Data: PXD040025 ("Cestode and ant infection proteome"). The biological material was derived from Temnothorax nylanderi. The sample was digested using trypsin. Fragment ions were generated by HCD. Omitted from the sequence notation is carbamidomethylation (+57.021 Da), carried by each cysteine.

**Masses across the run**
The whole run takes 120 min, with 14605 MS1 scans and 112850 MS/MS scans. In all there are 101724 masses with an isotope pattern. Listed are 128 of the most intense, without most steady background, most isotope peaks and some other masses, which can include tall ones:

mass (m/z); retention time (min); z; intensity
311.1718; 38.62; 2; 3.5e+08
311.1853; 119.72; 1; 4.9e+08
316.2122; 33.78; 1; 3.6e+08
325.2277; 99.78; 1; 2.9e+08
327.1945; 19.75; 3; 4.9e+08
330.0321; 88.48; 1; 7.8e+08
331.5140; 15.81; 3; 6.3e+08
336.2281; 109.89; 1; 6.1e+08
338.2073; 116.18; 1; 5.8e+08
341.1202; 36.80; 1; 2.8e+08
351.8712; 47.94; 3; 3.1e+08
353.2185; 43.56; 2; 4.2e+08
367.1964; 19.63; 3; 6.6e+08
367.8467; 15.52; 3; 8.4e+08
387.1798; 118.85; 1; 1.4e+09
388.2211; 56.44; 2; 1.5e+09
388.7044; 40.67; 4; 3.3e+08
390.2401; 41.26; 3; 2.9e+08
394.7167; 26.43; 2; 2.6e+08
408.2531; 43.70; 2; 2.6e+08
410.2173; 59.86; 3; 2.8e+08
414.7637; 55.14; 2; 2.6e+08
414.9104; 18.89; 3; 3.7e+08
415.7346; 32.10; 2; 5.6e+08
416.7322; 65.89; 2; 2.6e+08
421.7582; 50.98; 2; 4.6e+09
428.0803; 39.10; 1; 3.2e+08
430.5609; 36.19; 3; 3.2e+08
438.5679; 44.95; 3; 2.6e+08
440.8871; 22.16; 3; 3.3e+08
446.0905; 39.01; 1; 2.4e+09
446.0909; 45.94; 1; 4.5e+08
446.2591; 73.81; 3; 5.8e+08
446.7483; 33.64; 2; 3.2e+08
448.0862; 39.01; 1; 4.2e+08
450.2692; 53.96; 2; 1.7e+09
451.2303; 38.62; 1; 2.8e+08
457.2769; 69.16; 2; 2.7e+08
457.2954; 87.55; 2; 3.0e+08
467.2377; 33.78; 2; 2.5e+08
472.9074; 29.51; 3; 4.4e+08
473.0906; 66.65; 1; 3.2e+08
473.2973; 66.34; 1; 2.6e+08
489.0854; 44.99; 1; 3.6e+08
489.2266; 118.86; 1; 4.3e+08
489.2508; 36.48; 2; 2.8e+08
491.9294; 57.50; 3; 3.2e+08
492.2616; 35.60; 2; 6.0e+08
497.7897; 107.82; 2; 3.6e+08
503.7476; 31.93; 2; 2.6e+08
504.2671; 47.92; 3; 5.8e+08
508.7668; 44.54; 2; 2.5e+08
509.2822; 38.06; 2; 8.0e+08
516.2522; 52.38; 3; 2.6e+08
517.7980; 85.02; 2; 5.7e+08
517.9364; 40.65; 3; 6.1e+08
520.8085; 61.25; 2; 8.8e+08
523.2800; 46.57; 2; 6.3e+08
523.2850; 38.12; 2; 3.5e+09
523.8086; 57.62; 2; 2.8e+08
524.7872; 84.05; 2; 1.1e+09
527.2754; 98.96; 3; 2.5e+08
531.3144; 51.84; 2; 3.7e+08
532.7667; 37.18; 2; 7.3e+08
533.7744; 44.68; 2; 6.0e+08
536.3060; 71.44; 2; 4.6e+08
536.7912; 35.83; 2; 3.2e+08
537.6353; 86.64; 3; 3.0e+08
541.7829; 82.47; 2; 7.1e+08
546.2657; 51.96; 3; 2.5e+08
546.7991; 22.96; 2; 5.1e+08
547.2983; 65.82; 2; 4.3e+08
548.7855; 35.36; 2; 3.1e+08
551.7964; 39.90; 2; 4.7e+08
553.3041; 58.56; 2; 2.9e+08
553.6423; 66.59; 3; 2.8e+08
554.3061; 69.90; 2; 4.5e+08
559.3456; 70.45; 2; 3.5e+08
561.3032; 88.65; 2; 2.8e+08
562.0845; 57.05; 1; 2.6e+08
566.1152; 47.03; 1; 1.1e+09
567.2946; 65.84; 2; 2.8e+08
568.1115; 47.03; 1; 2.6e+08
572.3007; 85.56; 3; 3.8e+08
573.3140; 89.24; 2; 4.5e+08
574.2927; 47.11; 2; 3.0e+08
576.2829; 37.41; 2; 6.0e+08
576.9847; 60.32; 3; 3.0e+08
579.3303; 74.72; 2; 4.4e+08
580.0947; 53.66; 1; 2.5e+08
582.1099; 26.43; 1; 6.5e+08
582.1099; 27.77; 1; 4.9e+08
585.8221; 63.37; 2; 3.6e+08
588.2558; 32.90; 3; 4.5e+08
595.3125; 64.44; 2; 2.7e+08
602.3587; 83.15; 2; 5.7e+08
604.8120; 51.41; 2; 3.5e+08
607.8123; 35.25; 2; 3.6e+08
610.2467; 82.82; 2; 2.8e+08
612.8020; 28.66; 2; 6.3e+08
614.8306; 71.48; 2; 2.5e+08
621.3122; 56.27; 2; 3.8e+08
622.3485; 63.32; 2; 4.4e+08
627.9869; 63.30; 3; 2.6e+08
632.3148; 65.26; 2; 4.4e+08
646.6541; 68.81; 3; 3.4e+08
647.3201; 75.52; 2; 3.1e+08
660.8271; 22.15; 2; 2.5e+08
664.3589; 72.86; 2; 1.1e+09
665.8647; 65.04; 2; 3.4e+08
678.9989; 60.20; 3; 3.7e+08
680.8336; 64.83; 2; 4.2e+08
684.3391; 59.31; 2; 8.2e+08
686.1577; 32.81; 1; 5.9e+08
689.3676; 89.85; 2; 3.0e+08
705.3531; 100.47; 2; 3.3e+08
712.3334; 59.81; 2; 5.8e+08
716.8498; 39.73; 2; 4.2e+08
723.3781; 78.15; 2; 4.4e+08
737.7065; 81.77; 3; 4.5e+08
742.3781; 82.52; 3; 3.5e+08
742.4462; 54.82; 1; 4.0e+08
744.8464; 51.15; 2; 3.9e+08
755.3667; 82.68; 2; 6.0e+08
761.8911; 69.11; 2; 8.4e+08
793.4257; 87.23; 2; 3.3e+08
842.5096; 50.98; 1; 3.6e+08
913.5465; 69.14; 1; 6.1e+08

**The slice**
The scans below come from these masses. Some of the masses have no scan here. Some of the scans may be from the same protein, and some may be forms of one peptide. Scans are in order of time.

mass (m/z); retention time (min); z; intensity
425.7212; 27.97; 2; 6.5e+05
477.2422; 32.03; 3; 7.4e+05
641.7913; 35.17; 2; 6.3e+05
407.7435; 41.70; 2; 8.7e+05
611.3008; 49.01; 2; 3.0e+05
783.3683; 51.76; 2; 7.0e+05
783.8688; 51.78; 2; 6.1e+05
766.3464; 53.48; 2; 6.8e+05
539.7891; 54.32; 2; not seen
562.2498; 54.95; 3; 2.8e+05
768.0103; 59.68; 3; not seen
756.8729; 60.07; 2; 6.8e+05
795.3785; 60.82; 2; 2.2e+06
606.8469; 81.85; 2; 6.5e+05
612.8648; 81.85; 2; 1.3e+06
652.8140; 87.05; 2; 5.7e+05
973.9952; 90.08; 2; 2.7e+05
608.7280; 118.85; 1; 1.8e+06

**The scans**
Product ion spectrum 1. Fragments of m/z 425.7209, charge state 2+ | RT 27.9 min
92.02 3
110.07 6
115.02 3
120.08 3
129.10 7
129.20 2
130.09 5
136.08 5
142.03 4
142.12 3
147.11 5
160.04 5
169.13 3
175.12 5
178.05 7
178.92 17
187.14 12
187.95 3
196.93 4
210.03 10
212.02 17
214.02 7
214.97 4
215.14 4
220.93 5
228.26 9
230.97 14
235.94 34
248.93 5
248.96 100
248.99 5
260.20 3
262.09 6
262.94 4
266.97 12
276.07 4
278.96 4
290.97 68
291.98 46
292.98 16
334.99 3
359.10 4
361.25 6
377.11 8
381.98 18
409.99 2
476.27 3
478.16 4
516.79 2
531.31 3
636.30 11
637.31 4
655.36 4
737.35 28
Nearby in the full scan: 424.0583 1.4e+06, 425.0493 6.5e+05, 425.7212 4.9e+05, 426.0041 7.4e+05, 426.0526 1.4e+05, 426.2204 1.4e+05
Peptide: ITCDTLK - 90%
Annotation: 129.10: y(1)-18, 130.09: y(1)-17, 147.11: y(1), 187.14: a(2), 215.14: b(2), 260.20: y(2), 361.25: y(3), 476.27: y(4), 636.30: y(5), 737.35: y(6)

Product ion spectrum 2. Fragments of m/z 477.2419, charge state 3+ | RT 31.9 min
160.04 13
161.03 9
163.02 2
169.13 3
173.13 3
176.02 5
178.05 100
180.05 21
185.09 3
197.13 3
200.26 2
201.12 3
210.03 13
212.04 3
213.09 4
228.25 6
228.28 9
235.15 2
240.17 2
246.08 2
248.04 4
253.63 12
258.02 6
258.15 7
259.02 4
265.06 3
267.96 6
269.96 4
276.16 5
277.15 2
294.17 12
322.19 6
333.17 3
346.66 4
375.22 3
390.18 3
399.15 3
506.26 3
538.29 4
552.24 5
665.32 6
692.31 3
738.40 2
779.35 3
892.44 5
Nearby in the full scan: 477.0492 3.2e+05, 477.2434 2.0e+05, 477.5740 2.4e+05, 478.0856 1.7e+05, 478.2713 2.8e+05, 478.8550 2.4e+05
Peptide: RHPDADSLYVEK - 99%
Annotation: 253.63: b(4)(2+), 258.15: y(2)-18, 276.16: y(2), 294.17: b(2), 346.66: b(6)(2+), 375.22: y(3), 390.18: b(7)(2+), 399.15: int PDAD, 506.26: b(4), 538.29: y(4), 692.31: b(6), 738.40: y(6), 779.35: b(7), 892.44: b(8)

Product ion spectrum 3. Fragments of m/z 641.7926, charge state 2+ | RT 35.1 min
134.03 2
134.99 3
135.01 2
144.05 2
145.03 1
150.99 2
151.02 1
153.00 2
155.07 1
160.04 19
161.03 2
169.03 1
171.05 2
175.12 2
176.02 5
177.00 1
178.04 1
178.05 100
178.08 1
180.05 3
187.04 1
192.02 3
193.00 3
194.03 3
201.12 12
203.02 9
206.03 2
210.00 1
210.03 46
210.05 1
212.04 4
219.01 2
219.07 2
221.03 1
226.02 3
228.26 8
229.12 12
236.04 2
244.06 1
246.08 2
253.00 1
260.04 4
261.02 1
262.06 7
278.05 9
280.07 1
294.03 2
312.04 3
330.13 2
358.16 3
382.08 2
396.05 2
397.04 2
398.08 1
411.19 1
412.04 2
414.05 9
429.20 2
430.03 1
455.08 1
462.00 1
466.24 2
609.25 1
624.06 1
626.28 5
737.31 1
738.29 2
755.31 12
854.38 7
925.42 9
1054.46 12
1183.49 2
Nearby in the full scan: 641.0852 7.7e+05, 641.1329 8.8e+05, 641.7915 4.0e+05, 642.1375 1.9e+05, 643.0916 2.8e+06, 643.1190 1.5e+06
Peptide: VEEAVECYQR - 99%
Annotation: 175.12: y(1), 201.12: a(2), 229.12: b(2), 330.13: int EEA, 358.16: b(3), 411.19: b(4)-18, 429.20: b(4), 466.24: y(3), 609.25: y(4)-17, 626.28: y(4), 737.31: y(5)-18, 738.29: y(5)-17, 755.31: y(5), 854.38: y(6), 925.42: y(7), 1054.46: y(8)

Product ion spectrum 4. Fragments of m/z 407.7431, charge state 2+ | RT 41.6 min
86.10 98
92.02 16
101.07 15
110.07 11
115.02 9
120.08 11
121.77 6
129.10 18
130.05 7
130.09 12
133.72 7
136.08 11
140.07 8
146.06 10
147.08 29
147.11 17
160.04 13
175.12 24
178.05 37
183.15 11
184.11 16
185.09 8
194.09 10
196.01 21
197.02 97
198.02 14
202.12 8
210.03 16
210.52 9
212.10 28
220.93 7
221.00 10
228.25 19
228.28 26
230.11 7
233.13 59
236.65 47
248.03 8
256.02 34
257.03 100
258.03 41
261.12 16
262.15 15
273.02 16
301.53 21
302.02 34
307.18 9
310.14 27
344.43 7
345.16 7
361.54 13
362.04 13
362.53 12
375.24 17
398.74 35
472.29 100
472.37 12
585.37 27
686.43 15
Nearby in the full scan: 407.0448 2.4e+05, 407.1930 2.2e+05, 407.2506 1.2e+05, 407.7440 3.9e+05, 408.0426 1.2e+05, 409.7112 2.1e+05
Peptide: QTLPISR - 99%
Annotation: 86.10: immonium L/I, 101.07: a(1), 175.12: y(1), 202.12: a(2), 212.10: b(2)-18, 230.11: b(2), 236.65: y(4)(2+), 262.15: y(2), 375.24: y(3), 398.74: prec-18(2+), 472.29: y(4), 585.37: y(5), 686.43: y(6)

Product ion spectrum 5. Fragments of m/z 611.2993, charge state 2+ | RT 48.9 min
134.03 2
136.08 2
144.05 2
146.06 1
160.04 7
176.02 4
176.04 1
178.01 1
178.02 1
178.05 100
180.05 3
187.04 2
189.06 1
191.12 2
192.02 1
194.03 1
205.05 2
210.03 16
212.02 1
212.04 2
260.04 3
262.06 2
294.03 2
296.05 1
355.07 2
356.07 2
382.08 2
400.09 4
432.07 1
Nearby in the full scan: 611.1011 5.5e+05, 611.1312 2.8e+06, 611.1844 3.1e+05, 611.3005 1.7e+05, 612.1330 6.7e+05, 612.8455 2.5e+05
Peptide: AFYDAGELHAK - 60%
Annotation: 136.08: immonium Y, 191.12: a(2)

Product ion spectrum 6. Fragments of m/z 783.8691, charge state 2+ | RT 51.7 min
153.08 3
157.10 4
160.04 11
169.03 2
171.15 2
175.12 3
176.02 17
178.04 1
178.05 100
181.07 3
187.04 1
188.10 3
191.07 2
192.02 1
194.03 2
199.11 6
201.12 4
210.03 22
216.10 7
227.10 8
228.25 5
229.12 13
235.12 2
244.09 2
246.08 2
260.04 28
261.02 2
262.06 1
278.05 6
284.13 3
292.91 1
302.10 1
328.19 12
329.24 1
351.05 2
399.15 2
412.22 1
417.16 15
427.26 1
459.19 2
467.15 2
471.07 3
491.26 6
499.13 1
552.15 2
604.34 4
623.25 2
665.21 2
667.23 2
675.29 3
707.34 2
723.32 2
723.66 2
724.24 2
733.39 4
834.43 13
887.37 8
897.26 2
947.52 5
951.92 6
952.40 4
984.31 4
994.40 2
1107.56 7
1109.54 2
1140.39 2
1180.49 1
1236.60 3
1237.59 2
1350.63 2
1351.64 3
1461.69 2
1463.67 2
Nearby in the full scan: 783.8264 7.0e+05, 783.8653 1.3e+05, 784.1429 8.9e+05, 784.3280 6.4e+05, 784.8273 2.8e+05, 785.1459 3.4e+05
Peptide: NTNECITEISGATR with an M+1 precursor - 90%
Annotation: 175.12: y(1), 188.10: a(2), 216.10: b(2), 459.19: b(4), 491.26: y(5), 604.34: y(6), 733.39: y(7), 834.43: y(8), 947.52: y(9), 1107.56: y(10), 1236.60: y(11), 1350.63: y(12), 1351.64: y(12) M+1

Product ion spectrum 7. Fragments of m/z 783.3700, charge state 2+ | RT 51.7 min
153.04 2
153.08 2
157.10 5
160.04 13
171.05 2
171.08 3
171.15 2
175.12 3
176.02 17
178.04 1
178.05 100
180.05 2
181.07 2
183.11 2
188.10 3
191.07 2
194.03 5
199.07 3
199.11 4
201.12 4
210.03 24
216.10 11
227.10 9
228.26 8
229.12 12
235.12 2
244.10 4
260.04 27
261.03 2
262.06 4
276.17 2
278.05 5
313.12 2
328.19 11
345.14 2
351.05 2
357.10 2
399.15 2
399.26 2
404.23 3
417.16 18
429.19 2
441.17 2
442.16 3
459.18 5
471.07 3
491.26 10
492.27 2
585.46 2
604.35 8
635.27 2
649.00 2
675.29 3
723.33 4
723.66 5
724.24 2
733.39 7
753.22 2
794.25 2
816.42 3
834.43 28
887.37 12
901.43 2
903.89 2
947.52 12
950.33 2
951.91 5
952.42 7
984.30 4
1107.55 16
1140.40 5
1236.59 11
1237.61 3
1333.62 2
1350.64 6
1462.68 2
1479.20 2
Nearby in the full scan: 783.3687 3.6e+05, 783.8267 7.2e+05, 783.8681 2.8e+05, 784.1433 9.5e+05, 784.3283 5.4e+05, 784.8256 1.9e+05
Peptide: NTNECITEISGATR - 99%
Annotation: 175.12: y(1), 188.10: a(2), 199.07: b(2)-17, 216.10: b(2), 276.17: y(2), 313.12: b(3)-17, 345.14: int TNE, 404.23: y(4), 441.17: b(4)-18, 442.16: b(4)-17, 459.18: b(4), 491.26: y(5), 604.35: y(6), 733.39: y(7), 816.42: y(8)-18, 834.43: y(8), 947.52: y(9), 1107.55: y(10), 1236.59: y(11), 1333.62: y(12)-17, 1350.64: y(12)

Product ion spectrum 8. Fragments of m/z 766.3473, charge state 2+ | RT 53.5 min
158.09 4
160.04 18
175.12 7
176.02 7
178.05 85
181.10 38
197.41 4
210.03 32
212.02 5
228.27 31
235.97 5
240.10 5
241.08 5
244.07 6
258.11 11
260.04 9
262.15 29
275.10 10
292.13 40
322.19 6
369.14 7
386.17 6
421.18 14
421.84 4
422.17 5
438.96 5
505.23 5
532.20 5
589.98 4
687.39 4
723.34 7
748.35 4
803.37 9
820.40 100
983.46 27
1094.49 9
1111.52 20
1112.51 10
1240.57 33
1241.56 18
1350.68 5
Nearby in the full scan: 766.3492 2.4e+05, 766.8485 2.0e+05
Peptide: YQEQYPAFQDSR - 99%
Annotation: 158.09: y(1)-17, 175.12: y(1), 240.10: int QE-18, 258.11: int QE, 262.15: y(2), 275.10: b(2)-17, 292.13: b(2), 386.17: int QEQ, 421.18: b(3), 505.23: y(4), 532.20: b(4)-17, 723.34: y(6), 803.37: y(7)-17, 820.40: y(7), 983.46: y(8), 1094.49: y(9)-17, 1111.52: y(9), 1240.57: y(10)

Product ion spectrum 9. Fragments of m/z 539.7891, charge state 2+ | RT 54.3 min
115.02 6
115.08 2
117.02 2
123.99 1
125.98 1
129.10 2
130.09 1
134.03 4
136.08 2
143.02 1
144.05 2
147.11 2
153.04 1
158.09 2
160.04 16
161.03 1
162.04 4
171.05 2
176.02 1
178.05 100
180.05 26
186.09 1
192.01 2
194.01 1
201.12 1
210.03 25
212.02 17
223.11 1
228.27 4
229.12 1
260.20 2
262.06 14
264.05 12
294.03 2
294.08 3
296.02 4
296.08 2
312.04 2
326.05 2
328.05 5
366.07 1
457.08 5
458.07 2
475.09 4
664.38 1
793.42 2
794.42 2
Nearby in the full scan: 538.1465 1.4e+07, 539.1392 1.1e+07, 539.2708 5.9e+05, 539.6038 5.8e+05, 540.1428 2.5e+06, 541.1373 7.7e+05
Peptide: NAVEVYINR with an M+1 precursor - 50%
Annotation: 136.08: immonium Y, 158.09: a(2), 186.09: b(2), 664.38: y(5), 793.42: y(6), 794.42: y(6) M+1

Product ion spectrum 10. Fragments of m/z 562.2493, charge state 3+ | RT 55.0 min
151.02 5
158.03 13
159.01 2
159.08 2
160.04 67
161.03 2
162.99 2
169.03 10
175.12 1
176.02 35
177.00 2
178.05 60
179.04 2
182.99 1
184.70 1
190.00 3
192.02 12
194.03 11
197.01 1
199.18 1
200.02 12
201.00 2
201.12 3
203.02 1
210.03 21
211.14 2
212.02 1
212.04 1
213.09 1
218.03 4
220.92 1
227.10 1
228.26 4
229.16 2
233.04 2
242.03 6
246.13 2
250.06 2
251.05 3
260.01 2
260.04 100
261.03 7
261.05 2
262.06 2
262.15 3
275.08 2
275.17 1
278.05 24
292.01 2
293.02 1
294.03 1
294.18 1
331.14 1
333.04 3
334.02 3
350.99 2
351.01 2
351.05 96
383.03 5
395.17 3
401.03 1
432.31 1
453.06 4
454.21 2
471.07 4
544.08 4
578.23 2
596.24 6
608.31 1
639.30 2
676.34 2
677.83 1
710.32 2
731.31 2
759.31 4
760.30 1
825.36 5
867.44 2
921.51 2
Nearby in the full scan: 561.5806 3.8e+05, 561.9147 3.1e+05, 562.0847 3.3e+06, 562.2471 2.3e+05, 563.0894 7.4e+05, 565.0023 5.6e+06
Peptide: HDAASNYVDAANCFK with an M+2 precursor - 75%
Annotation: 294.18: y(2), 395.17: b(4), 454.21: y(3), 578.23: b(6)-18, 596.24: b(6), 639.30: y(5), 710.32: y(6), 731.31: a(7), 759.31: b(7), 760.30: b(14)-17(2+), 825.36: y(7)

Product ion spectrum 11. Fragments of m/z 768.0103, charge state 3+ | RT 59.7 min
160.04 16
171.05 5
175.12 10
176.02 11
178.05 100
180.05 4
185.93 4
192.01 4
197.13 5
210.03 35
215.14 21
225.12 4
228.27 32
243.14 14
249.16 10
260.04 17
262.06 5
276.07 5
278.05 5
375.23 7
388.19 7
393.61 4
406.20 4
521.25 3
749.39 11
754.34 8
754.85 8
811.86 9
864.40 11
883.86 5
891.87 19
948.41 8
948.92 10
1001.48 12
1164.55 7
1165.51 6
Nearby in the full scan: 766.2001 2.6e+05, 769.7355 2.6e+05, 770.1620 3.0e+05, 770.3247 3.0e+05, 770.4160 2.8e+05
Peptide: ELYLCDSGAQYHDGTTDVTR with an M+1 precursor - 99%
Annotation: 175.12: y(1), 215.14: a(2), 225.12: b(2)-18, 243.14: b(2), 375.23: y(3), 388.19: b(3)-18, 406.20: b(3), 749.39: y(7), 754.34: y(14)(2+), 754.85: y(14)(2+) M+1, 811.86: y(15)(2+), 864.40: y(8), 891.87: y(16)(2+), 948.41: y(17)(2+), 948.92: y(17)(2+) M+1, 1001.48: y(9), 1164.55: y(10)

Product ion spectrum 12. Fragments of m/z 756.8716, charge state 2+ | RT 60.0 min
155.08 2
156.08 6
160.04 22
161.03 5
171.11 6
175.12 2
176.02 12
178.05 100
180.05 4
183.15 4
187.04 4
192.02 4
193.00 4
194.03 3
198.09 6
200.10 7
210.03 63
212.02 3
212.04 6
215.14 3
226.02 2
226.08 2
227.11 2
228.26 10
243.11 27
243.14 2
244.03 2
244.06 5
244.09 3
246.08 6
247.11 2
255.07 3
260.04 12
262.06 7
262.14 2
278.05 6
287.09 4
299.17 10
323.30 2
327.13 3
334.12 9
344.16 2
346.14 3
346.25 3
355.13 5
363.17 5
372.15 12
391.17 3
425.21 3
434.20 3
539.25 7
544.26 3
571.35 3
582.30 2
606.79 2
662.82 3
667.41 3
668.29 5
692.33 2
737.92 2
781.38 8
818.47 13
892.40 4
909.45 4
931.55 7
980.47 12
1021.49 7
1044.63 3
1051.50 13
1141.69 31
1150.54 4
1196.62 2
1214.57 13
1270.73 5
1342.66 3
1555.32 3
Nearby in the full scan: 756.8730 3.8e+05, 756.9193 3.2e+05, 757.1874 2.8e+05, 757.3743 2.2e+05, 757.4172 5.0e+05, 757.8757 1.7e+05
Peptide: VAQYAAQLENYDK - 99%
Annotation: 171.11: b(2), 262.14: y(2), 299.17: b(3), 425.21: y(3), 539.25: y(4), 662.82: y(11)-18(2+), 668.29: y(5), 781.38: y(6), 892.40: y(7)-17, 909.45: y(7), 980.47: y(8), 1051.50: y(9), 1214.57: y(10)

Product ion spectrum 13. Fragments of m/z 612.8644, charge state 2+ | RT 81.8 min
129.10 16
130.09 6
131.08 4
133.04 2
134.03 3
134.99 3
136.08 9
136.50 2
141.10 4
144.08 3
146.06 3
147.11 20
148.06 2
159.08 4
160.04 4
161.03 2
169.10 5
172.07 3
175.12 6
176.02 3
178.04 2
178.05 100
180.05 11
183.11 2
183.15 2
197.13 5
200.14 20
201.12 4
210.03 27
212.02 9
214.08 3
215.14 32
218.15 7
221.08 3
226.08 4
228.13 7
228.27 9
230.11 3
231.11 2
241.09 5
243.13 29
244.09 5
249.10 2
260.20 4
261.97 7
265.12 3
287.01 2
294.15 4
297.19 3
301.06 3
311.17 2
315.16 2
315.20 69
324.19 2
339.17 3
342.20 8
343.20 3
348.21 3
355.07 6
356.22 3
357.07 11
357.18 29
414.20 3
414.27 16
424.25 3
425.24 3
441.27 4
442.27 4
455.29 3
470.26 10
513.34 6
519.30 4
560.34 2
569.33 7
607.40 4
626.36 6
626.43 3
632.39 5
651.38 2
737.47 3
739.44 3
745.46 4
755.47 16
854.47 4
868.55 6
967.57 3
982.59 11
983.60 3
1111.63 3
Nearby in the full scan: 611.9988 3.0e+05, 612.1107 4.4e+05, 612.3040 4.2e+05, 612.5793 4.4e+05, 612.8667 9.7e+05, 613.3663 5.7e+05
Peptide: LENIELVVPAK - 99%
Annotation: 129.10: y(1)-18, 130.09: y(1)-17, 147.11: y(1), 200.14: y(2)-18, 201.12: y(2)-17, 215.14: a(2), 218.15: y(2), 243.13: b(2), 297.19: y(3)-18, 315.20: y(3), 324.19: int ELV-18, 339.17: b(3)-18, 342.20: int ELV, 356.22: int IEL, 357.18: b(3), 414.27: y(4), 441.27: int ELVV, 442.27: a(4), 455.29: int IELV, 470.26: b(4), 513.34: y(5), 755.47: y(7), 868.55: y(8), 982.59: y(9), 1111.63: y(10)

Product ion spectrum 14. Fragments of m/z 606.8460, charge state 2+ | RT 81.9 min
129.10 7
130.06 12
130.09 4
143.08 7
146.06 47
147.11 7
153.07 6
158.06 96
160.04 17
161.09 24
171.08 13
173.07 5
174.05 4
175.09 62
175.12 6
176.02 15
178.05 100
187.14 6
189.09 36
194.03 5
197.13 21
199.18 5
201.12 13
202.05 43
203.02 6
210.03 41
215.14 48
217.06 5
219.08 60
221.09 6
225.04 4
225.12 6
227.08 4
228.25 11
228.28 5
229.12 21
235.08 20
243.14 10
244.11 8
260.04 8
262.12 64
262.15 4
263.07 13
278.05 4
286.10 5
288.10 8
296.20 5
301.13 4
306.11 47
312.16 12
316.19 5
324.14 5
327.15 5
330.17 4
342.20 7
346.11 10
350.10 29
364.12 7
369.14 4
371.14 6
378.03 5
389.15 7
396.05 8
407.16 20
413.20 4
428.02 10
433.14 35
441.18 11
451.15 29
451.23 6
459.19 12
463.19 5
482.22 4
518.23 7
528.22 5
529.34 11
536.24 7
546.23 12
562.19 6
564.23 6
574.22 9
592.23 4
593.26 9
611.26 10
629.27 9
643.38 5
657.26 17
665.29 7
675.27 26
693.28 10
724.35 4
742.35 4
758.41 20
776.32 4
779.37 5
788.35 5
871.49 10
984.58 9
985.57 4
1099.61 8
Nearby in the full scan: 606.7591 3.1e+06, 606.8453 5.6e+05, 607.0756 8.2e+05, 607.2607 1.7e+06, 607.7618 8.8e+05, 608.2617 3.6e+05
Peptide: IDLLDNPATIK - 90%
Annotation: 129.10: y(1)-18, 130.09: y(1)-17, 147.11: y(1), 201.12: a(2), 229.12: b(2), 342.20: b(3), 529.34: y(5), 643.38: y(6), 758.41: y(7), 871.49: y(8), 984.58: y(9), 1099.61: y(10)

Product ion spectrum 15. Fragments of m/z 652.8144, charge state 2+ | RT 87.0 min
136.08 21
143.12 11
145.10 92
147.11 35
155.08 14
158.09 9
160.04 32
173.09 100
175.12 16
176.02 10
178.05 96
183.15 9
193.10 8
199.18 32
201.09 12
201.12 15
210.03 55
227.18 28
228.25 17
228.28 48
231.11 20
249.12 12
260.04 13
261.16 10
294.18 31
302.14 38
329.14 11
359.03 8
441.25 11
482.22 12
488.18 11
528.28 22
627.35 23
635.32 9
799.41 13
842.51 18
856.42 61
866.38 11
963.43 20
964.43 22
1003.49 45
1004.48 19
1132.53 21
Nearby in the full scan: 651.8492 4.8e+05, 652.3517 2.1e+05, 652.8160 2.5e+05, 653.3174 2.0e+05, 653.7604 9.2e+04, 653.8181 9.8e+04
Peptide: TAEFGGDVSFFK - 99%
Annotation: 145.10: a(2), 147.11: y(1), 155.08: b(2)-18, 173.09: b(2), 201.09: int AE, 294.18: y(2), 302.14: b(3), 441.25: y(3), 528.28: y(4), 627.35: y(5), 799.41: y(7), 856.42: y(8), 1003.49: y(9), 1132.53: y(10)

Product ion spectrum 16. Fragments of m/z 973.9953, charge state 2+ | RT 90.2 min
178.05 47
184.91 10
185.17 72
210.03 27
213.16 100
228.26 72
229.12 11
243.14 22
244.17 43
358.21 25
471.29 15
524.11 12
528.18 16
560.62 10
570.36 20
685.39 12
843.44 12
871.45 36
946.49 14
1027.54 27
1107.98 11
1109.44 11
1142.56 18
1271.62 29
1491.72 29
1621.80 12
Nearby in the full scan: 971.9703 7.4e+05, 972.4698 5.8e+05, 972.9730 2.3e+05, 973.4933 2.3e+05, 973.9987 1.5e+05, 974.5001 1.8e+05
Peptide: IVIEGYEDGVADDVLNPK with an M+1 precursor - 99%
Annotation: 185.17: a(2), 213.16: b(2), 243.14: int IE, 244.17: y(2), 358.21: y(3), 471.29: y(4), 570.36: y(5), 685.39: y(6), 871.45: y(8), 1027.54: y(10), 1142.56: y(11), 1271.62: y(12)

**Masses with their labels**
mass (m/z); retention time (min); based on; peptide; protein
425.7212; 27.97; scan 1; ITCDTLK; Tyrosine--tRNA ligase (A0A6J1QFV6)
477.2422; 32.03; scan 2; RHPDADSLYVEK; Tyrosine--tRNA ligase (A0A6J1QFV6)
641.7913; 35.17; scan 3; VEEAVECYQR; Alpha-soluble NSF attachment protein (A0A6J1QX02)
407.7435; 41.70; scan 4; QTLPISR; Xaa-Pro aminopeptidase ApepP (A0A6J1PZ56)
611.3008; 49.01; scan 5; AFYDAGELHAK (uncertain); Alpha-soluble NSF attachment protein (A0A6J1QX02), if the peptide is right
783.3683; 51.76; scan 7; NTNECITEISGATR; Xaa-Pro aminopeptidase ApepP (A0A6J1PZ56)
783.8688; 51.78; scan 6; NTNECITEISGATR with an M+1 precursor; Xaa-Pro aminopeptidase ApepP (A0A6J1PZ56)
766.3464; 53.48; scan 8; YQEQYPAFQDSR; Alpha-soluble NSF attachment protein (A0A6J1QX02)
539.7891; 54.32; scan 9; NAVEVYINR with an M+1 precursor (only a guess); Tyrosine--tRNA ligase (A0A6J1QFV6), if the peptide is right
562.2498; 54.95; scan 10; HDAASNYVDAANCFK with an M+2 precursor (uncertain); Alpha-soluble NSF attachment protein (A0A6J1QX02), if the peptide is right
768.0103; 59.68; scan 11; ELYLCDSGAQYHDGTTDVTR with an M+1 precursor; Xaa-Pro aminopeptidase ApepP (A0A6J1PZ56)
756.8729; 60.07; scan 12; VAQYAAQLENYDK; Alpha-soluble NSF attachment protein (A0A6J1QX02)
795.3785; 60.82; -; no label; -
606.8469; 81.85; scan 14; IDLLDNPATIK; Tyrosine--tRNA ligase (A0A6J1QFV6)
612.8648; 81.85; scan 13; LENIELVVPAK; Xaa-Pro aminopeptidase ApepP (A0A6J1PZ56)
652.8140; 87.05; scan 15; TAEFGGDVSFFK; Tyrosine--tRNA ligase (A0A6J1QFV6)
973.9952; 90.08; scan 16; IVIEGYEDGVADDVLNPK with an M+1 precursor; Tyrosine--tRNA ligase (A0A6J1QFV6)
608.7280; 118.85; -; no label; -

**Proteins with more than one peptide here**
- Scans 1, 2, 14, 15 and 16: 5 peptides of Tyrosine--tRNA ligase (LOC112460670, A0A6J1QFV6, Temnothorax curvispinosus). These scans cover residues 230-240, 280-291, 371-382, 459-476 and 510-516 of its 521 residues. Scan 9 may belong here too.
- Scans 3, 8 and 12: 3 peptides of Alpha-soluble NSF attachment protein (LOC112464465, A0A6J1QX02, Temnothorax curvispinosus). These scans cover residues 36-45, 166-178 and 226-237 of its 292 residues. Scans 5 and 10 may belong here too.
- Scans 4, 6, 7, 11 and 13: 4 peptides of Xaa-Pro aminopeptidase ApepP (LOC112455998, A0A6J1PZ56, Temnothorax curvispinosus). These scans cover residues 351-364, 409-428, 536-546 and 615-621 of its 621 residues.